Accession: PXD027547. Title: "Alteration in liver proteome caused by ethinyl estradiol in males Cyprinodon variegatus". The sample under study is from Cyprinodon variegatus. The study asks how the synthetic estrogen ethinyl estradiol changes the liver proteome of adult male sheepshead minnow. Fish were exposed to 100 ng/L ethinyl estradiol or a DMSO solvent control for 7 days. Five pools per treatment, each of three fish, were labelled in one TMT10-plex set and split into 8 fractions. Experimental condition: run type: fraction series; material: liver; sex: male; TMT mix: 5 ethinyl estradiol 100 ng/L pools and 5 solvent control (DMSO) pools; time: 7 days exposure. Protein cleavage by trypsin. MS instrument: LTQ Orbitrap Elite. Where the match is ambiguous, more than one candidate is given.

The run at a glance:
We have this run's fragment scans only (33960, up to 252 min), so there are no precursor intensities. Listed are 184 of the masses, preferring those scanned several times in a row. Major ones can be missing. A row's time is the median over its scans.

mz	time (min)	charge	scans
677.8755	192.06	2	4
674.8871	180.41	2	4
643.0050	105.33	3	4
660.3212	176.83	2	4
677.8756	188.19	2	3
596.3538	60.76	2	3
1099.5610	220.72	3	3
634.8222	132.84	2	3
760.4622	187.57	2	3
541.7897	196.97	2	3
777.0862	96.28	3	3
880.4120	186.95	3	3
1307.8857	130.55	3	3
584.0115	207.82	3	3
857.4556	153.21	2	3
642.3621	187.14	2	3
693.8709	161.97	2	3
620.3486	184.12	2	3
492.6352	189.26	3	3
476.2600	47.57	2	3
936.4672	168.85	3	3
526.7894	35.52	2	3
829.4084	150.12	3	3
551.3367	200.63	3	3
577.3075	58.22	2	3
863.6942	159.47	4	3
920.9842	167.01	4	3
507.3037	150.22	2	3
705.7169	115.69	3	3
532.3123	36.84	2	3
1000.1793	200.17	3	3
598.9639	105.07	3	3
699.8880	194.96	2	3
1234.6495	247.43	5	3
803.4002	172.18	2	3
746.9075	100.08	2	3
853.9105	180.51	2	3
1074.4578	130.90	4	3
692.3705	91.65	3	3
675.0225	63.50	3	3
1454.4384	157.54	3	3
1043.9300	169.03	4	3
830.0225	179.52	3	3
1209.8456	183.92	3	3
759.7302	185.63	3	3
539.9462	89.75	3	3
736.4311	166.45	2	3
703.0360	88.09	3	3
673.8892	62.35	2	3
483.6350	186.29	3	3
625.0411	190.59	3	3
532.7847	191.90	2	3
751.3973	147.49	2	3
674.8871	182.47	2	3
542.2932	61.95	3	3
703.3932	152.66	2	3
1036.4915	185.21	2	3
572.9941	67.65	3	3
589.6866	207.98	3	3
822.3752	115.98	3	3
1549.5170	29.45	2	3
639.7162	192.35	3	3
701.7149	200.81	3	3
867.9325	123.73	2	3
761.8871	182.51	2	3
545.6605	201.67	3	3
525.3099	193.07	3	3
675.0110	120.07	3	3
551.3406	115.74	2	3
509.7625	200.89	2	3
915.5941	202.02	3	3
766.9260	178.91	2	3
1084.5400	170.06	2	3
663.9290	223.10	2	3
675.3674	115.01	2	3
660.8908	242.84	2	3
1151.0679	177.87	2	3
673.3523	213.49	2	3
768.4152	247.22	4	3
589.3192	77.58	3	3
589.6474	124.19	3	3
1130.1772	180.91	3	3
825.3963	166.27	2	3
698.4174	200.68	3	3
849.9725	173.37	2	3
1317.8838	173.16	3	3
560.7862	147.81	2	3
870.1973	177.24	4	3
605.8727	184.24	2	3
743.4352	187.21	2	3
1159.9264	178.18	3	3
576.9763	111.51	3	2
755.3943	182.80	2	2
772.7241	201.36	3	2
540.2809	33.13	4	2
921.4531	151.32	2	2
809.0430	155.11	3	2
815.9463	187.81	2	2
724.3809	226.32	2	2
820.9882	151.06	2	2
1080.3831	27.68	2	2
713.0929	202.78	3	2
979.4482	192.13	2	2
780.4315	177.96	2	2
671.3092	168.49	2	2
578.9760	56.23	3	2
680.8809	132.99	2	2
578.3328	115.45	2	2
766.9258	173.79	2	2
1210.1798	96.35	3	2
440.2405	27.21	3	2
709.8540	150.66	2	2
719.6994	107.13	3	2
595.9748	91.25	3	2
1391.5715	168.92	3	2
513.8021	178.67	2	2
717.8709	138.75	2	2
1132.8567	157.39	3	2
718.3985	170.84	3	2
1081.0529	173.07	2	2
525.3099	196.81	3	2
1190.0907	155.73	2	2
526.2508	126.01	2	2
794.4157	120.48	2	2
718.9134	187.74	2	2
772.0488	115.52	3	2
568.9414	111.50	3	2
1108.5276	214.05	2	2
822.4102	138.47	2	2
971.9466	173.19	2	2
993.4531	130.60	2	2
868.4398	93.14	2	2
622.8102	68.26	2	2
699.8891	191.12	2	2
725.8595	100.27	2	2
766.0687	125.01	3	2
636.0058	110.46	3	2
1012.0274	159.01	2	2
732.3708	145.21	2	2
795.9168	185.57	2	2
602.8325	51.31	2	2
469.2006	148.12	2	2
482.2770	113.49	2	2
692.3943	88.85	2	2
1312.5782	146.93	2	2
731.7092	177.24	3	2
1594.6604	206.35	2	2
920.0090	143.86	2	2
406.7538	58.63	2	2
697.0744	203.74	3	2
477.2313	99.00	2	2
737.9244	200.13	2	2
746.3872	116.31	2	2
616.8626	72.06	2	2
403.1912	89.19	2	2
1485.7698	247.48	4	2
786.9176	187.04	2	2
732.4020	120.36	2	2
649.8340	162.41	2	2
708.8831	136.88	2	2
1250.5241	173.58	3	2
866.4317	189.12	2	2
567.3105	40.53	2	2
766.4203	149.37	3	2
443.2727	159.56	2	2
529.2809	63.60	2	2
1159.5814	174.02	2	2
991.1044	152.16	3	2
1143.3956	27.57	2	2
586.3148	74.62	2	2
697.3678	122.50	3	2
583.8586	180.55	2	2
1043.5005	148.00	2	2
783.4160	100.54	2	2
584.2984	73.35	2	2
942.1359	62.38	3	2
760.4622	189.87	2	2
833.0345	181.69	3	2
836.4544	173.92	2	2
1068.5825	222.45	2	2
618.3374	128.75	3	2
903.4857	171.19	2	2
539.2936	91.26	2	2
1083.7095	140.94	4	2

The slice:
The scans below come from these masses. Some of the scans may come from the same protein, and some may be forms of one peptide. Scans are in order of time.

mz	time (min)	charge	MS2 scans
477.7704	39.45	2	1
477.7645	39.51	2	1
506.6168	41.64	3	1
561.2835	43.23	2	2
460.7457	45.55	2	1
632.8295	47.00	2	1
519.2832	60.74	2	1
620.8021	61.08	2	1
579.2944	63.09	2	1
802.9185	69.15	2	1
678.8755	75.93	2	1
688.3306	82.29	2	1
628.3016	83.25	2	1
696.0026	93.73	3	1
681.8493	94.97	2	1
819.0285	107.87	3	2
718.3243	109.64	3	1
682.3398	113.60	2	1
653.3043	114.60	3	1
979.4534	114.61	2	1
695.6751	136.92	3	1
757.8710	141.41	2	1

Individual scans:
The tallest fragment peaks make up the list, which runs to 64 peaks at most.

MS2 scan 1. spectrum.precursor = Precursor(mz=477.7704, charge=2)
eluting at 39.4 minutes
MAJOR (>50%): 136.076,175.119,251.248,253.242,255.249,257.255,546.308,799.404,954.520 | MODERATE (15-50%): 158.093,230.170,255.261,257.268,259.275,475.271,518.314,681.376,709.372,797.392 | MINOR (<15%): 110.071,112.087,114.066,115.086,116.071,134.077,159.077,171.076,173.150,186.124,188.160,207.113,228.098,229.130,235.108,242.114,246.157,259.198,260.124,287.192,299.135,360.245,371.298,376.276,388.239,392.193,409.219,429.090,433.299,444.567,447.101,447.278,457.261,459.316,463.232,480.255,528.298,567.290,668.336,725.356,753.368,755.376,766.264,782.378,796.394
Potential peptides:
1. (tmt)-GTSAYAR (prob. 90%)
Source protein: Serine hydroxymethyltransferase (A0A3Q2C8F6)
What each peak is:
y1: 175.119
y2: 246.157
y3: 409.219
y4: 480.255
y5: 567.290
y6: 668.336
b1: 287.192
b2: 388.239
b3: 475.271
b4: 546.308
b5: 709.372
y1-NH3: 158.093
y2-NH3: 229.130
y3-NH3: 392.193
y4-NH3: 463.232
b3-H2O: 457.261
b4-H2O: 528.298
a1: 259.198
a2: 360.245
a3: 447.278
a4: 518.314
a5: 681.376
p: 954.520
TSA-H2O internal: 242.114
TSA internal: 260.124
immonium R-NH3: 112.087
immonium Y: 136.076
intact tag: 230.170

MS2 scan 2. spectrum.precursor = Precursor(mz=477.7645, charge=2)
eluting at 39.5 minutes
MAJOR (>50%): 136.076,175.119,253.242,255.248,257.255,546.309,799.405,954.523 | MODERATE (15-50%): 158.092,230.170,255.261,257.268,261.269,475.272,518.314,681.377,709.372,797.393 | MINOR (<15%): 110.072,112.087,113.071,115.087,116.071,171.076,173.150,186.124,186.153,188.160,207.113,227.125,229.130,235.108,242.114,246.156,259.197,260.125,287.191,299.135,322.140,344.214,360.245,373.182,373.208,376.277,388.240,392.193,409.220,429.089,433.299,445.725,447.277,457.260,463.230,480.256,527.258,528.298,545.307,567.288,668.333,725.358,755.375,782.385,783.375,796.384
The same precursor as scan 1 and at about the same time. Shared peaks include scan 1's b4, b5, y1, y2, y3, y4, y5 and y6.
Potential peptides:
1. (tmt)-GTSAYAR (prob. 99%)
Source protein: Serine hydroxymethyltransferase (A0A3Q2C8F6)
What each peak is:
y1: 175.119
y2: 246.156
y3: 409.220
y4: 480.256
y5: 567.288
y6: 668.333
b1: 287.191
b2: 388.240
b3: 475.272
b4: 546.309
b5: 709.372
y1-NH3: 158.092
y2-NH3: 229.130
y3-NH3: 392.193
y4-NH3: 463.230
b3-H2O: 457.260
b4-H2O: 528.298
a1: 259.197
a2: 360.245
a3: 447.277
a4: 518.314
a5: 681.377
p: 954.523
TSA-H2O internal: 242.114
TSA internal: 260.125
SAY internal: 322.140
immonium R-NH3: 112.087
immonium Y: 136.076
intact tag: 230.170

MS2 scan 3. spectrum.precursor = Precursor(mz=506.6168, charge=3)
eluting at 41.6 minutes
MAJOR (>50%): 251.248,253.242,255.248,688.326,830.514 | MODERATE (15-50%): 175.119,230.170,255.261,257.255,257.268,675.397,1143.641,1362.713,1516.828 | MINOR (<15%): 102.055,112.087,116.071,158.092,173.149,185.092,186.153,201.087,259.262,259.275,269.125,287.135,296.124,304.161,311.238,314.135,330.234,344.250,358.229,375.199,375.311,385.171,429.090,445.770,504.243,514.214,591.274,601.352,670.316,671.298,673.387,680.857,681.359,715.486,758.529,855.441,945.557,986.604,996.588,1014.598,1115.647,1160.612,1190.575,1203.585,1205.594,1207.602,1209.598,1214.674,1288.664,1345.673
Potential peptides:
1. (tmt)-QK(tmt)DPSEAER (prob. 99%)
Source protein: Si:ch211-93g23.2 (A0A3Q2GIB9)
What each peak is:
y1: 175.119
y2: 304.161
y3: 375.199
y4: 504.243
y5: 591.274
y6: 688.326
y8: 1160.612
b1: 358.229
b2: 715.486
b3: 830.514
b5: 1014.598
b6: 1143.641
b7: 1214.674
y1-NH3: 158.092
y2-NH3: 287.135
y6-H2O: 670.316
y6-NH3: 671.298
b5-H2O: 996.588
a1: 330.234
a5: 986.604
a6: 1115.647
PSE-H2O internal: 296.124
PSE internal: 314.135
PSEA internal: 385.171
PSEAE internal: 514.214
immonium E: 102.055
immonium R-NH3: 112.087
intact tag: 230.170

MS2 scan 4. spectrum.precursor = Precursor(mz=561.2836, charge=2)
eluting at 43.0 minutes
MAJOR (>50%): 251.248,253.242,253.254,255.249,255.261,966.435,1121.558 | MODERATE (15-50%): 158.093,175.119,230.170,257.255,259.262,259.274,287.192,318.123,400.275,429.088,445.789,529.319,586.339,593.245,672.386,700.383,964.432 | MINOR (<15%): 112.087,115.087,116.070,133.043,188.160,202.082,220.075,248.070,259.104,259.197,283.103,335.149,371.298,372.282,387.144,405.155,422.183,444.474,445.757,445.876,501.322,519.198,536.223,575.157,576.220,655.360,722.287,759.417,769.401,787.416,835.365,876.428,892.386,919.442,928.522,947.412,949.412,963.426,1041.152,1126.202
Potential peptides:
1. (tmt)-GLEGNSC(cam)R (prob. 99%)
Source protein: Plasminogen (A0A3Q2D697)
What each peak is:
y1: 175.119
y2: 335.149
y3: 422.183
y4: 536.223
y5: 593.245
y6: 722.287
y7: 835.365
b1: 287.192
b2: 400.275
b3: 529.319
b4: 586.339
b5: 700.383
b6: 787.416
y1-NH3: 158.093
y2-NH3: 318.123
y3-NH3: 405.155
y4-NH3: 519.198
y5-NH3: 576.220
b6-H2O: 769.401
a1: 259.197
a2: 372.282
a3: 501.322
a5: 672.386
a6: 759.417
p: 1121.558
GNS internal: 259.104
immonium R-NH3: 112.087
immonium C(cam): 133.043
intact tag: 230.170

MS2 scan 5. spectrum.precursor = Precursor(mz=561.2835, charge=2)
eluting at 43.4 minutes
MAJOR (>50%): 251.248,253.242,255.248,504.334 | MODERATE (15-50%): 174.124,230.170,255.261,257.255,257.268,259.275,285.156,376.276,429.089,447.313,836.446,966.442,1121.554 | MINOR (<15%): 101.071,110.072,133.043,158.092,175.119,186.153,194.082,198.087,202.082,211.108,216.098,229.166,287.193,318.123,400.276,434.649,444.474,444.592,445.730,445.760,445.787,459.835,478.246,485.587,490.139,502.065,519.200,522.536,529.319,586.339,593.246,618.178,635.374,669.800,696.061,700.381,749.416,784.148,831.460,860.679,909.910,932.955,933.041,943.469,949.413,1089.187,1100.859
The same precursor as scan 4 and at about the same time. Recurring here: scan 4's b1, b2, b3, b4, b5, y1 and y5.
Potential peptides:
1. (tmt)-GLEGNSC(cam)R (prob. 90%)
Source protein: Plasminogen (A0A3Q2D697)
What each peak is:
y1: 175.119
y5: 593.246
b1: 287.193
b2: 400.276
b3: 529.319
b4: 586.339
b5: 700.381
y1-NH3: 158.092
y2-NH3: 318.123
y4-NH3: 519.200
p: 1121.554
immonium C(cam): 133.043
intact tag: 230.170

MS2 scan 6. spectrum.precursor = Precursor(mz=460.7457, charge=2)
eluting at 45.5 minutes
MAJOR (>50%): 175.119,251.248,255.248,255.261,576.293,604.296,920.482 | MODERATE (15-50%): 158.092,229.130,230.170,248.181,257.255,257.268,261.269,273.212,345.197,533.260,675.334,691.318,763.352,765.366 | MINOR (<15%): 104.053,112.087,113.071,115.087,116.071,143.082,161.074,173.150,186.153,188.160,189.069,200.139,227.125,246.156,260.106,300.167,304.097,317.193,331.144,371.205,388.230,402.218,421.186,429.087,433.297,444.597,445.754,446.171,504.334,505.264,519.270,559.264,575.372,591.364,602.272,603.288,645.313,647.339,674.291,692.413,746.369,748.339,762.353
Potential peptides:
1. (tmt)-N(deam)GMAAAR (prob. 99%)
Source protein: Cystathionine gamma-lyase (A0A3Q2CUV2)
What each peak is:
y1: 175.119
y2: 246.156
y3: 317.193
y4: 388.230
y5: 519.270
y6: 576.293
b1: 345.197
b2: 402.218
b3: 533.260
b4: 604.296
b5: 675.334
b6: 746.369
y1-NH3: 158.092
y2-NH3: 229.130
y3-NH3: 300.167
y4-NH3: 371.205
y6-NH3: 559.264
a3: 505.264
a5: 647.339
p: 920.482
GMA internal: 260.106
GMAA internal: 331.144
immonium M: 104.053
immonium R-NH3: 112.087
intact tag: 230.170

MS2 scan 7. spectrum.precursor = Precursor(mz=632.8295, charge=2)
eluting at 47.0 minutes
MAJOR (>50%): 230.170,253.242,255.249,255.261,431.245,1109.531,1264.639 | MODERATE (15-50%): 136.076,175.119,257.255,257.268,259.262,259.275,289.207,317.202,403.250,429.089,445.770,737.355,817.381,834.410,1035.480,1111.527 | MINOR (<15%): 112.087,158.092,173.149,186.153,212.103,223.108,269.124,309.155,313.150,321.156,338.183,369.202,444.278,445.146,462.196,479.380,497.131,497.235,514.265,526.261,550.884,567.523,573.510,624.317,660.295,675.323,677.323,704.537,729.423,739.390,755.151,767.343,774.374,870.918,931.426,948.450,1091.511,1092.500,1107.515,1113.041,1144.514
Potential peptides:
1. (tmt)-SNPPNTSYR (prob. 99%)
Source protein: Si:ch211-93g23.2 (A0A3Q2GIB9)
What each peak is:
y1: 175.119
y2: 338.183
y4: 526.261
y6: 737.355
y7: 834.410
y8: 948.450
b1: 317.202
b2: 431.245
b5: 739.390
y1-NH3: 158.092
y2-NH3: 321.156
y7-NH3: 817.381
y8-NH3: 931.426
a1: 289.207
a2: 403.250
p-NH3²⁺: 624.317
p: 1264.639
NPP internal: 309.155
PNT internal: 313.150
PPNTS internal: 497.235
PPNTSY internal: 660.295
immonium R-NH3: 112.087
immonium Y: 136.076
intact tag: 230.170

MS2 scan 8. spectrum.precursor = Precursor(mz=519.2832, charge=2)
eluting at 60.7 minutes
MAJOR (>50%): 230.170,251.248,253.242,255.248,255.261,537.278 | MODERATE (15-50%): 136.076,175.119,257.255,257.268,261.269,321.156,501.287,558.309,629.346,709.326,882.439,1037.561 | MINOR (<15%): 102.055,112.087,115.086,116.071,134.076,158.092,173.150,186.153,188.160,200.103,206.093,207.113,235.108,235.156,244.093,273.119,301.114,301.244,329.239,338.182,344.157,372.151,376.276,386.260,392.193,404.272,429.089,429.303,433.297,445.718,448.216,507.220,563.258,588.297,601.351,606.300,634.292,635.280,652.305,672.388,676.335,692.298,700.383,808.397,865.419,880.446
Potential peptides:
1. (tmt)-VGN(deam)GAAYR (prob. 99%)
Source protein: Plasminogen (A0A3Q2D697)
What each peak is:
y1: 175.119
y2: 338.182
y5: 537.278
y6: 652.305
y7: 709.326
b1: 329.239
b2: 386.260
b3: 501.287
b4: 558.309
b5: 629.346
b6: 700.383
y1-NH3: 158.092
y2-NH3: 321.156
y3-NH3: 392.193
y6-NH3: 635.280
y7-NH3: 692.298
a1: 301.244
a5: 601.351
a6: 672.388
p: 1037.561
GAA internal: 200.103
N(deam)GA internal: 244.093
GN(deam)GA internal: 301.114
immonium R-NH3: 112.087
immonium Y: 136.076
intact tag: 230.170

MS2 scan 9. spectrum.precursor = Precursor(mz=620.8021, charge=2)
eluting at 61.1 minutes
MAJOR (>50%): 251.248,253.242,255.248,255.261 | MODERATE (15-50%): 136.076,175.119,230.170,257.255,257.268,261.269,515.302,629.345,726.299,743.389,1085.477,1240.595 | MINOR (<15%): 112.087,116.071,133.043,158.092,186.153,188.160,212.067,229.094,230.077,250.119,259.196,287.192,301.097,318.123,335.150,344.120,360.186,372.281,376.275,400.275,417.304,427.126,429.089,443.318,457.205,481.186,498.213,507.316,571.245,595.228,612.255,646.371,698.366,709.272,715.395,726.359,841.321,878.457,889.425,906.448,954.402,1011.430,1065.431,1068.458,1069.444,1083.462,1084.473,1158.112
Potential peptides:
1. (tmt)-GLDNNYC(cam)R (prob. 99%)
Source protein: Plasminogen (A0A3Q2D697)
What each peak is:
y1: 175.119
y2: 335.150
y3: 498.213
y4: 612.255
y5: 726.299
y6: 841.321
y7: 954.402
b1: 287.192
b2: 400.275
b3: 515.302
b4: 629.345
b5: 743.389
b6: 906.448
y1-NH3: 158.092
y2-NH3: 318.123
y3-NH3: 481.186
y4-NH3: 595.228
y5-NH3: 709.272
b5-NH3: 726.359
b6-NH3: 889.425
a1: 259.196
a2: 372.281
a5: 715.395
a6: 878.457
p: 1240.595
DNN internal: 344.120
LDNN internal: 457.205
immonium R-NH3: 112.087
immonium C(cam): 133.043
immonium Y: 136.076
intact tag: 230.170

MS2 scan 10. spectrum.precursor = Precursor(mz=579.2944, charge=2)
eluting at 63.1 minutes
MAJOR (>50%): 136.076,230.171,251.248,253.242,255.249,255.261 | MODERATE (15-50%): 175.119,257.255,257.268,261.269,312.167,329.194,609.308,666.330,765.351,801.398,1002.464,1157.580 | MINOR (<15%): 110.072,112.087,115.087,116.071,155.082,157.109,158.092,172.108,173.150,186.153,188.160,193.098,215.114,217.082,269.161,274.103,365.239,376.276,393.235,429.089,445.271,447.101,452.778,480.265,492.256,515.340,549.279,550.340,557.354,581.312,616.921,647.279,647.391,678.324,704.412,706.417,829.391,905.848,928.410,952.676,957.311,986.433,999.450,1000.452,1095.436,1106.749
Potential peptides:
1. (tmt)-YSEGYPGR (prob. 99%)
Source protein: a variant or close relative of Serine hydroxymethyltransferase (A0A3Q2C8F6)
What each peak is:
y1: 175.119
y3: 329.194
y4: 492.256
y5: 549.279
y6: 678.324
y7: 765.351
b1: 393.235
b2: 480.265
b3: 609.308
b4: 666.330
b5: 829.391
y1-H2O: 157.109
y1-NH3: 158.092
y2-NH3: 215.114
y3-NH3: 312.167
a1: 365.239
a3: 581.312
a5: 801.398
p: 1157.580
SEG internal: 274.103
immonium R-NH3: 112.087
immonium Y: 136.076
intact tag: 230.171

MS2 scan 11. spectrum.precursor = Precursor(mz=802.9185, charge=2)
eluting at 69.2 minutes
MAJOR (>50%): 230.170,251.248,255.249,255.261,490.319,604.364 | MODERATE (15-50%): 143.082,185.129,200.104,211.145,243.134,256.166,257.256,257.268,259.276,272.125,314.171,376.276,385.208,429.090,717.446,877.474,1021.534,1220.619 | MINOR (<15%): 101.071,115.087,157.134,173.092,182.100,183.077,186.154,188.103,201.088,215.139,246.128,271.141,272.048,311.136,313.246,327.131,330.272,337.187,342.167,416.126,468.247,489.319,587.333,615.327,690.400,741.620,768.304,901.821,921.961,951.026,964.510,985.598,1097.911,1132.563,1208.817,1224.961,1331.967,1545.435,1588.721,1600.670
Potential peptides:
1. AALEAQGSC(cam)LNNK(tmt) (prob. 99%)
Source protein: Serine hydroxymethyltransferase (A0A3Q2C8F6)
What each peak is:
y1: 376.276
y2: 490.319
y3: 604.364
y4: 717.446
y5: 877.474
y6: 964.510
y7: 1021.534
y9: 1220.619
b2: 143.082
b3: 256.166
b4: 385.208
y3-NH3: 587.333
y8-NH3: 1132.563
a2: 115.087
ALE internal: 314.171
immonium Q: 101.071
intact tag: 230.170

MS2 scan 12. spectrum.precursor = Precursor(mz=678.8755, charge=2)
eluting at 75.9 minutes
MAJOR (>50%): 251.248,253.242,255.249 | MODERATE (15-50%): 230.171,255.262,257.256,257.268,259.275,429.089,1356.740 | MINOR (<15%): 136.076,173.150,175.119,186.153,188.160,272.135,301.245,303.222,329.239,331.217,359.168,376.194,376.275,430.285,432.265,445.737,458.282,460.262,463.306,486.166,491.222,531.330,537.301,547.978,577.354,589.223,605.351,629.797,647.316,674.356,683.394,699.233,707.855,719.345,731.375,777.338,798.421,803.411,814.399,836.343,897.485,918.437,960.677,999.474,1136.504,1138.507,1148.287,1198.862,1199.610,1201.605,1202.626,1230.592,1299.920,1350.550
Potential peptides:
1. (tmt)-TEVDGYSK(tmt) (prob. 90%)
Source protein: Plasminogen (A0A3Q2D697)
What each peak is:
y1: 376.275
y2: 463.306
y4: 683.394
y5: 798.421
y6: 897.485
b1: 331.217
b2: 460.262
b4: 674.356
b5: 731.375
a1: 303.222
a2: 432.265
a3: 531.330
p: 1356.740
immonium Y: 136.076
intact tag: 230.171

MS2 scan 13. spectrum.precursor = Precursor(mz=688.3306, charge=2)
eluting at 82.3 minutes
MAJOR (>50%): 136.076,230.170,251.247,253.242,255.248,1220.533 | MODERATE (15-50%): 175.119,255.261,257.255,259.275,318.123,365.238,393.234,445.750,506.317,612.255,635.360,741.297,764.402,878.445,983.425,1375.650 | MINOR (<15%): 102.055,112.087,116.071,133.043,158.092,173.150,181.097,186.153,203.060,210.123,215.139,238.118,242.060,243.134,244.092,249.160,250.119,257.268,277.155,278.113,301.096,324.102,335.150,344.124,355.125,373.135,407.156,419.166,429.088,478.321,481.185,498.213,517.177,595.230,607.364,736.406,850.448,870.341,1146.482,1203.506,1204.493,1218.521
Potential peptides:
1. (tmt)-YLEENYC(cam)R (prob. 99%)
Source protein: Plasminogen (A0A3Q2D697)
What each peak is:
y1: 175.119
y2: 335.150
y3: 498.213
y4: 612.255
y5: 741.297
y6: 870.341
y7: 983.425
b1: 393.234
b2: 506.317
b3: 635.360
b4: 764.402
b5: 878.445
y1-NH3: 158.092
y2-NH3: 318.123
y3-NH3: 481.185
y4-NH3: 595.230
a1: 365.238
a2: 478.321
a3: 607.364
a4: 736.406
a5: 850.448
p: 1375.650
EEN-H2O internal: 355.125
EEN internal: 373.135
ENY internal: 407.156
immonium E: 102.055
immonium R-NH3: 112.087
immonium C(cam): 133.043
immonium Y: 136.076
intact tag: 230.170

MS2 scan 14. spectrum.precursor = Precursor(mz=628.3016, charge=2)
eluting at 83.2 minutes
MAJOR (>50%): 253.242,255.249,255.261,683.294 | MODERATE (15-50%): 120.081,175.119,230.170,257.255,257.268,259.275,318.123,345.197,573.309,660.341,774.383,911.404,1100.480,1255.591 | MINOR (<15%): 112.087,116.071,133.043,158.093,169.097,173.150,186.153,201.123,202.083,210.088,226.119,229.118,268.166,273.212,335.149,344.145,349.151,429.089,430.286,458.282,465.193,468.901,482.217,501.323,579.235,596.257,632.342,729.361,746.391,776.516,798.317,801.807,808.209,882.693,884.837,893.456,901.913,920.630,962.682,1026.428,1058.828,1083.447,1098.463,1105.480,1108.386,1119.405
Potential peptides:
1. (tmt)-DLDSNFC(cam)R (prob. 99%)
Source protein: Plasminogen (A0A3Q2D697)
What each peak is:
y1: 175.119
y2: 335.149
y3: 482.217
y4: 596.257
y5: 683.294
y6: 798.317
y7: 911.404
b1: 345.197
b2: 458.282
b3: 573.309
b4: 660.341
b5: 774.383
y1-NH3: 158.093
y2-NH3: 318.123
y3-NH3: 465.193
y4-NH3: 579.235
a2: 430.286
a4: 632.342
a5: 746.391
p: 1255.591
SNF internal: 349.151
immonium R-NH3: 112.087
immonium F: 120.081
immonium C(cam): 133.043
intact tag: 230.170

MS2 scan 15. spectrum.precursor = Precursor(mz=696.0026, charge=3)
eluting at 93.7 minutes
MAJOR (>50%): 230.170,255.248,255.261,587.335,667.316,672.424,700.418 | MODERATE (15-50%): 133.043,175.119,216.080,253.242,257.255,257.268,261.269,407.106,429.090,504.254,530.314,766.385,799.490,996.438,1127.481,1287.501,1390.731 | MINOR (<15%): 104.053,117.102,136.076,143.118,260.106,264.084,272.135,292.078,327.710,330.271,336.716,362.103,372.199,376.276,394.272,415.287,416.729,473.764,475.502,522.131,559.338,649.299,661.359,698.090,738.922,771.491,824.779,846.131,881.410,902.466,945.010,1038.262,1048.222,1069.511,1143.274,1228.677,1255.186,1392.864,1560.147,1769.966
Potential peptides:
1. K(tmt)GDGIVC(cam)MDDVYGGTNR (prob. 98%)
Source protein: Cystathionine gamma-lyase (A0A3Q2CUV2)
What each peak is:
y1: 175.119
y5: 504.254
y6: 667.316
y7: 766.385
y8: 881.410
y9: 996.438
y10: 1127.481
y11: 1287.501
b2: 415.287
b3: 530.314
b4: 587.335
b5: 700.418
b6: 799.490
y2-NH3: 272.135
y3-H2O: 372.199
a1: 330.271
a4: 559.338
a5: 672.424
a6: 771.491
VC(cam) internal: 260.106
C(cam)M-CO internal: 264.084
C(cam)M internal: 292.078
MDD internal: 362.103
C(cam)MD internal: 407.106
C(cam)MDD internal: 522.131
immonium M: 104.053
immonium C(cam): 133.043
immonium Y: 136.076
intact tag: 230.170

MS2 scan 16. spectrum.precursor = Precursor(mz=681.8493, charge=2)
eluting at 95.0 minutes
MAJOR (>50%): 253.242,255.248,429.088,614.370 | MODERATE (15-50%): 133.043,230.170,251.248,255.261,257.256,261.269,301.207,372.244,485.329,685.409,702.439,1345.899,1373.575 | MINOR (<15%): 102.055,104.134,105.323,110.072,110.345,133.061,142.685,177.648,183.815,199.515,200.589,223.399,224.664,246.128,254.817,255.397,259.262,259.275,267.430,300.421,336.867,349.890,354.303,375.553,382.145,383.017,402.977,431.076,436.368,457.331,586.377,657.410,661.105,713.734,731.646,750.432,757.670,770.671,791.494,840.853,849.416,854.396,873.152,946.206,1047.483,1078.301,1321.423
Potential peptides:
1. (tmt)-AALEAQGSC(cam)LN (prob. 99%)
Source protein: Serine hydroxymethyltransferase (A0A3Q2C8F6)
What each peak is:
y1: 133.061
b1: 301.207
b2: 372.244
b3: 485.329
b4: 614.370
b5: 685.409
a3: 457.331
a4: 586.377
a5: 657.410
immonium E: 102.055
immonium C(cam): 133.043
intact tag: 230.170

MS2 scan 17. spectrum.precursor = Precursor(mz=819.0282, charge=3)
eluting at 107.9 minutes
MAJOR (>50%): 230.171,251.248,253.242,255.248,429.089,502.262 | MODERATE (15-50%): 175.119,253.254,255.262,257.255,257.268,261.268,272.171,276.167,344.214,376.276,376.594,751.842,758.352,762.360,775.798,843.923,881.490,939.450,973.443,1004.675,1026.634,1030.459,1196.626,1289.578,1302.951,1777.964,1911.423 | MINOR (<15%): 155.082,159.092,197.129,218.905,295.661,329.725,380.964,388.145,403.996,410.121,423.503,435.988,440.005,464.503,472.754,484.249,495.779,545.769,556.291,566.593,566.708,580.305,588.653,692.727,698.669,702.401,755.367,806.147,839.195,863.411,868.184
Potential peptides:
1. (tmt)-NPDSDSQGPWC(cam)YTTDPETR (prob. 90%)
Source protein: Plasminogen (A0A3Q2D697)
What each peak is:
y1: 175.119
y2: 276.167
y4: 502.262
b1: 344.214
b3: 556.291
b5: 758.352
b7: 973.443
b8: 1030.459
y4-H2O: 484.249
DSQG internal: 388.145
immonium W: 159.092
intact tag: 230.171

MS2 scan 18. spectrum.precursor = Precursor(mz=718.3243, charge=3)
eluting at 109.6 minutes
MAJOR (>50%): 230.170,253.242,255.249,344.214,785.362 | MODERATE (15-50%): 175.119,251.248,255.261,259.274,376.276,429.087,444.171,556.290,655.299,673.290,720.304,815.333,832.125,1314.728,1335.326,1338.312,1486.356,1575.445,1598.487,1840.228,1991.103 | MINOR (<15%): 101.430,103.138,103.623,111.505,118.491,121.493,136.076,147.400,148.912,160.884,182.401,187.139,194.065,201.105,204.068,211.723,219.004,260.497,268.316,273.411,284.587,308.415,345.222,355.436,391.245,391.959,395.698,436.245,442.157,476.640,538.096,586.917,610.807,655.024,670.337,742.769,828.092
Potential peptides:
1. (tmt)-NPDNDVNGPWC(cam)YTTDR (prob. 90%)
Source protein: Plasminogen (A0A3Q2D697)
What each peak is:
y1: 175.119
y5: 655.299
y6: 815.333
b1: 344.214
b3: 556.290
b4: 670.337
b5: 785.362
PDND internal: 442.157
PWC(cam) internal: 444.171
immonium Y: 136.076
intact tag: 230.170

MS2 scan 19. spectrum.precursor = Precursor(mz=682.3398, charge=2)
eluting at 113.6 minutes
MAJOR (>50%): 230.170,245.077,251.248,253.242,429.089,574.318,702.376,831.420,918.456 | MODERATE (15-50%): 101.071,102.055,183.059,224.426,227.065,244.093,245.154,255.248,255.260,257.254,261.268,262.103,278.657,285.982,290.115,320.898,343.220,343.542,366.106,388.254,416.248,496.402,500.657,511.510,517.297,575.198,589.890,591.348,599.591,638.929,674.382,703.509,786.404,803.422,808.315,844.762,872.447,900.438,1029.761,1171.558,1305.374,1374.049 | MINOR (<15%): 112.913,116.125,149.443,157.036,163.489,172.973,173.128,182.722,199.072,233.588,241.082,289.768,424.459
Potential peptides:
1. (tmt)-WTGQESLAQD (prob. 99%)
Source protein: Serine hydroxymethyltransferase (A0A3Q2C8F6)
What each peak is:
y2: 262.103
b1: 416.248
b2: 517.297
b3: 574.318
b4: 702.376
b5: 831.420
b6: 918.456
y2-H2O: 244.093
y2-NH3: 245.077
b6-H2O: 900.438
a1: 388.254
a4: 674.382
a5: 803.422
immonium Q: 101.071
immonium E: 102.055
intact tag: 230.170

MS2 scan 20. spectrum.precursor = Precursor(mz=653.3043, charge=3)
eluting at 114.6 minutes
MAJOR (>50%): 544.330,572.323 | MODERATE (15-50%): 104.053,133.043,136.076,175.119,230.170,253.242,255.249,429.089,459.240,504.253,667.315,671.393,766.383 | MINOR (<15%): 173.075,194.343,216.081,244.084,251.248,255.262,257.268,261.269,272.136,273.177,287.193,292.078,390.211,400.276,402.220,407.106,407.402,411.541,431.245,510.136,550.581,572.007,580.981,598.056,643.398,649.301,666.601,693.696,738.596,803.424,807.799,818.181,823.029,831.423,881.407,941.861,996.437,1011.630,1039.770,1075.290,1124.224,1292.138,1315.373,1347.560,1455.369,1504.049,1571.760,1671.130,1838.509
Compared with scan 15, this peptide measures about 128.09 Da lighter. Recurring here: scan 15's y1, y5, y6, y7, y8 and y9. Moved by the same mass: that scan's b2 to 287.193 (b1 here), b3 to 402.220 (b2 here), b4 to 459.240 (b3 here), b5 to 572.323 (b4 here), b6 to 671.393 (b5 here).
Potential peptides:
1. (tmt)-GDGIVC(cam)MDDVYGGTNR (prob. 99%)
Source protein: Cystathionine gamma-lyase (A0A3Q2CUV2)
What each peak is:
y1: 175.119
y3: 390.211
y5: 504.253
y6: 667.315
y7: 766.383
y8: 881.407
y9: 996.437
b1: 287.193
b2: 402.220
b3: 459.240
b4: 572.323
b5: 671.393
b6: 831.423
y2-NH3: 272.136
y6-H2O: 649.301
a3: 431.245
a4: 544.330
a5: 643.398
a6: 803.424
C(cam)M internal: 292.078
C(cam)MD internal: 407.106
immonium M: 104.053
immonium C(cam): 133.043
immonium Y: 136.076
intact tag: 230.170

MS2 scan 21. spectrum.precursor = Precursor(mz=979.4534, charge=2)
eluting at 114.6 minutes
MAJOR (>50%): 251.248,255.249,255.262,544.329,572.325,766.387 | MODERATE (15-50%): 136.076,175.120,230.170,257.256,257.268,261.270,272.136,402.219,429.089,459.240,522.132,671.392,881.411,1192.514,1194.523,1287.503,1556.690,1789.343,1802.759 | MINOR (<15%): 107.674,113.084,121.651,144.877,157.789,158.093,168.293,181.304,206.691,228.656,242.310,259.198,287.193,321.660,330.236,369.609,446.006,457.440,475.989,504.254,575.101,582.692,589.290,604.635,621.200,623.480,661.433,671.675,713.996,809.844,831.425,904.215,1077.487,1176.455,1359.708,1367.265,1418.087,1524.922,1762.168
The same neutral mass as scan 20, in a different charge state and at about the same time. Shared peaks include that scan's b3, b4, b5, b6, y1, y5, y7 and y8.
Potential peptides:
1. (tmt)-GDGIVC(cam)MDDVYGGTNR (prob. 99%)
Source protein: Cystathionine gamma-lyase (A0A3Q2CUV2)
What each peak is:
y1: 175.120
y5: 504.254
y7: 766.387
y8: 881.411
y11: 1287.503
y14: 1556.690
b1: 287.193
b2: 402.219
b3: 459.240
b4: 572.325
b5: 671.392
b6: 831.425
b8: 1077.487
b9: 1192.514
y1-NH3: 158.093
y2-NH3: 272.136
a1: 259.198
a4: 544.329
C(cam)MDD internal: 522.132
immonium Y: 136.076
intact tag: 230.170

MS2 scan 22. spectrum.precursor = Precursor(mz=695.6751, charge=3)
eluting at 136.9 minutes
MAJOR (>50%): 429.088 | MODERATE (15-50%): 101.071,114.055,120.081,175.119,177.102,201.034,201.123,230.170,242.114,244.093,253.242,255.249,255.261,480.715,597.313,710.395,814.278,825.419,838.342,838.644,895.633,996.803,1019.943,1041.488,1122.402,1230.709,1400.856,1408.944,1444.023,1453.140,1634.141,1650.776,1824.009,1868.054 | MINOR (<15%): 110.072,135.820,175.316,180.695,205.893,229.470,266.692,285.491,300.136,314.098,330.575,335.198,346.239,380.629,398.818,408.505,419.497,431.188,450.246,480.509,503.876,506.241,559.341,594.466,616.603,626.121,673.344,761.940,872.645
Potential peptides:
1. (ac)-AQSNK(tmt)DETDDLFAGFR (prob. 99%)
Source protein: Cystathionine gamma-lyase (A0A3Q2CUV2)
What each peak is:
y1: 175.119
y4: 450.246
y5: 597.313
y6: 710.395
y7: 825.419
y9: 1041.488
b1: 114.055
b2: 242.114
immonium Q: 101.071
immonium F: 120.081
intact tag: 230.170

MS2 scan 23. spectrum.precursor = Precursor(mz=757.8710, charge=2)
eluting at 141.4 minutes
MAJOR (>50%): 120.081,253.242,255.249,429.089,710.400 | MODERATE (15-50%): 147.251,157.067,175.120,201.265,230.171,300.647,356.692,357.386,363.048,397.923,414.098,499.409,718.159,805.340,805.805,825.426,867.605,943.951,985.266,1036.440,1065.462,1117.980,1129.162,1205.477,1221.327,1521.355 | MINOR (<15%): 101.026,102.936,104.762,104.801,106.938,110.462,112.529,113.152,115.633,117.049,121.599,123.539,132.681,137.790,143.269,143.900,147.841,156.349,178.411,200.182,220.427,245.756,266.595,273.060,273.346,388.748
Compared with scan 22, the neutral mass is about 570.28 Da lighter. The peaks in common include scan 22's y1, y6 and y7.
Potential peptides:
1. (tmt)-DETDDLFAGFR (prob. 90%)
Source protein: Cystathionine gamma-lyase (A0A3Q2CUV2)
What each peak is:
y1: 175.120
y6: 710.400
y7: 825.426
b5: 805.340
immonium F: 120.081
intact tag: 230.171

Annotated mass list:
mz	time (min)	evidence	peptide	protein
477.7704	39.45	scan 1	(tmt)-GTSAYAR	Serine hydroxymethyltransferase (A0A3Q2C8F6)
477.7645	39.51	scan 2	(tmt)-GTSAYAR	Serine hydroxymethyltransferase (A0A3Q2C8F6)
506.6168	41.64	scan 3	(tmt)-QK(tmt)DPSEAER	Si:ch211-93g23.2 (A0A3Q2GIB9)
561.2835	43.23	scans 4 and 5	(tmt)-GLEGNSC(cam)R	Plasminogen (A0A3Q2D697)
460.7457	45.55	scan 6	(tmt)-N(deam)GMAAAR	Cystathionine gamma-lyase (A0A3Q2CUV2)
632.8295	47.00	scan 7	(tmt)-SNPPNTSYR	Si:ch211-93g23.2 (A0A3Q2GIB9)
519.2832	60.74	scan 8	(tmt)-VGN(deam)GAAYR	Plasminogen (A0A3Q2D697)
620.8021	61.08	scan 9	(tmt)-GLDNNYC(cam)R	Plasminogen (A0A3Q2D697)
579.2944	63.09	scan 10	(tmt)-YSEGYPGR	a variant or close relative of Serine hydroxymethyltransferase (A0A3Q2C8F6)
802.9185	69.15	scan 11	AALEAQGSC(cam)LNNK(tmt)	Serine hydroxymethyltransferase (A0A3Q2C8F6)
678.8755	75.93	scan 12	(tmt)-TEVDGYSK(tmt)	Plasminogen (A0A3Q2D697)
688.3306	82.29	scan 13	(tmt)-YLEENYC(cam)R	Plasminogen (A0A3Q2D697)
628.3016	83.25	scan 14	(tmt)-DLDSNFC(cam)R	Plasminogen (A0A3Q2D697)
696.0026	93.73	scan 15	K(tmt)GDGIVC(cam)MDDVYGGTNR	Cystathionine gamma-lyase (A0A3Q2CUV2)
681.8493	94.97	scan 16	(tmt)-AALEAQGSC(cam)LN	Serine hydroxymethyltransferase (A0A3Q2C8F6)
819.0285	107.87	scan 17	(tmt)-NPDSDSQGPWC(cam)YTTDPETR	Plasminogen (A0A3Q2D697)
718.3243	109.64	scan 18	(tmt)-NPDNDVNGPWC(cam)YTTDR	Plasminogen (A0A3Q2D697)
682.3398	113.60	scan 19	(tmt)-WTGQESLAQD	Serine hydroxymethyltransferase (A0A3Q2C8F6)
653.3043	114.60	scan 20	(tmt)-GDGIVC(cam)MDDVYGGTNR	Cystathionine gamma-lyase (A0A3Q2CUV2)
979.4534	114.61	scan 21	(tmt)-GDGIVC(cam)MDDVYGGTNR	Cystathionine gamma-lyase (A0A3Q2CUV2)
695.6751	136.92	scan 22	(ac)-AQSNK(tmt)DETDDLFAGFR	Cystathionine gamma-lyase (A0A3Q2CUV2)
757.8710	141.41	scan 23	(tmt)-DETDDLFAGFR	Cystathionine gamma-lyase (A0A3Q2CUV2)

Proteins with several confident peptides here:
- Scans 1, 2, 10, 11, 16 and 19: 5 peptides of Serine hydroxymethyltransferase (A0A3Q2C8F6) or of its close relatives.
- Scans 3 and 7: 2 peptides of Si:ch211-93g23.2 (A0A3Q2GIB9). These scans cover residues 82-90 and 226-234 of its 273 residues.
- Scans 4, 5, 8, 9, 12, 13, 14, 17 and 18: 8 peptides of Plasminogen (A0A3Q2D697). These scans cover residues 20-27, 146-172, 228-235, 318-325, 474-481 and 516-539 of its 799 residues.
- Scans 6, 15, 20, 21, 22 and 23: 5 peptides of Cystathionine gamma-lyase (A0A3Q2CUV2). These scans cover residues 2-17, 108-124 and 278-284 of its 408 residues.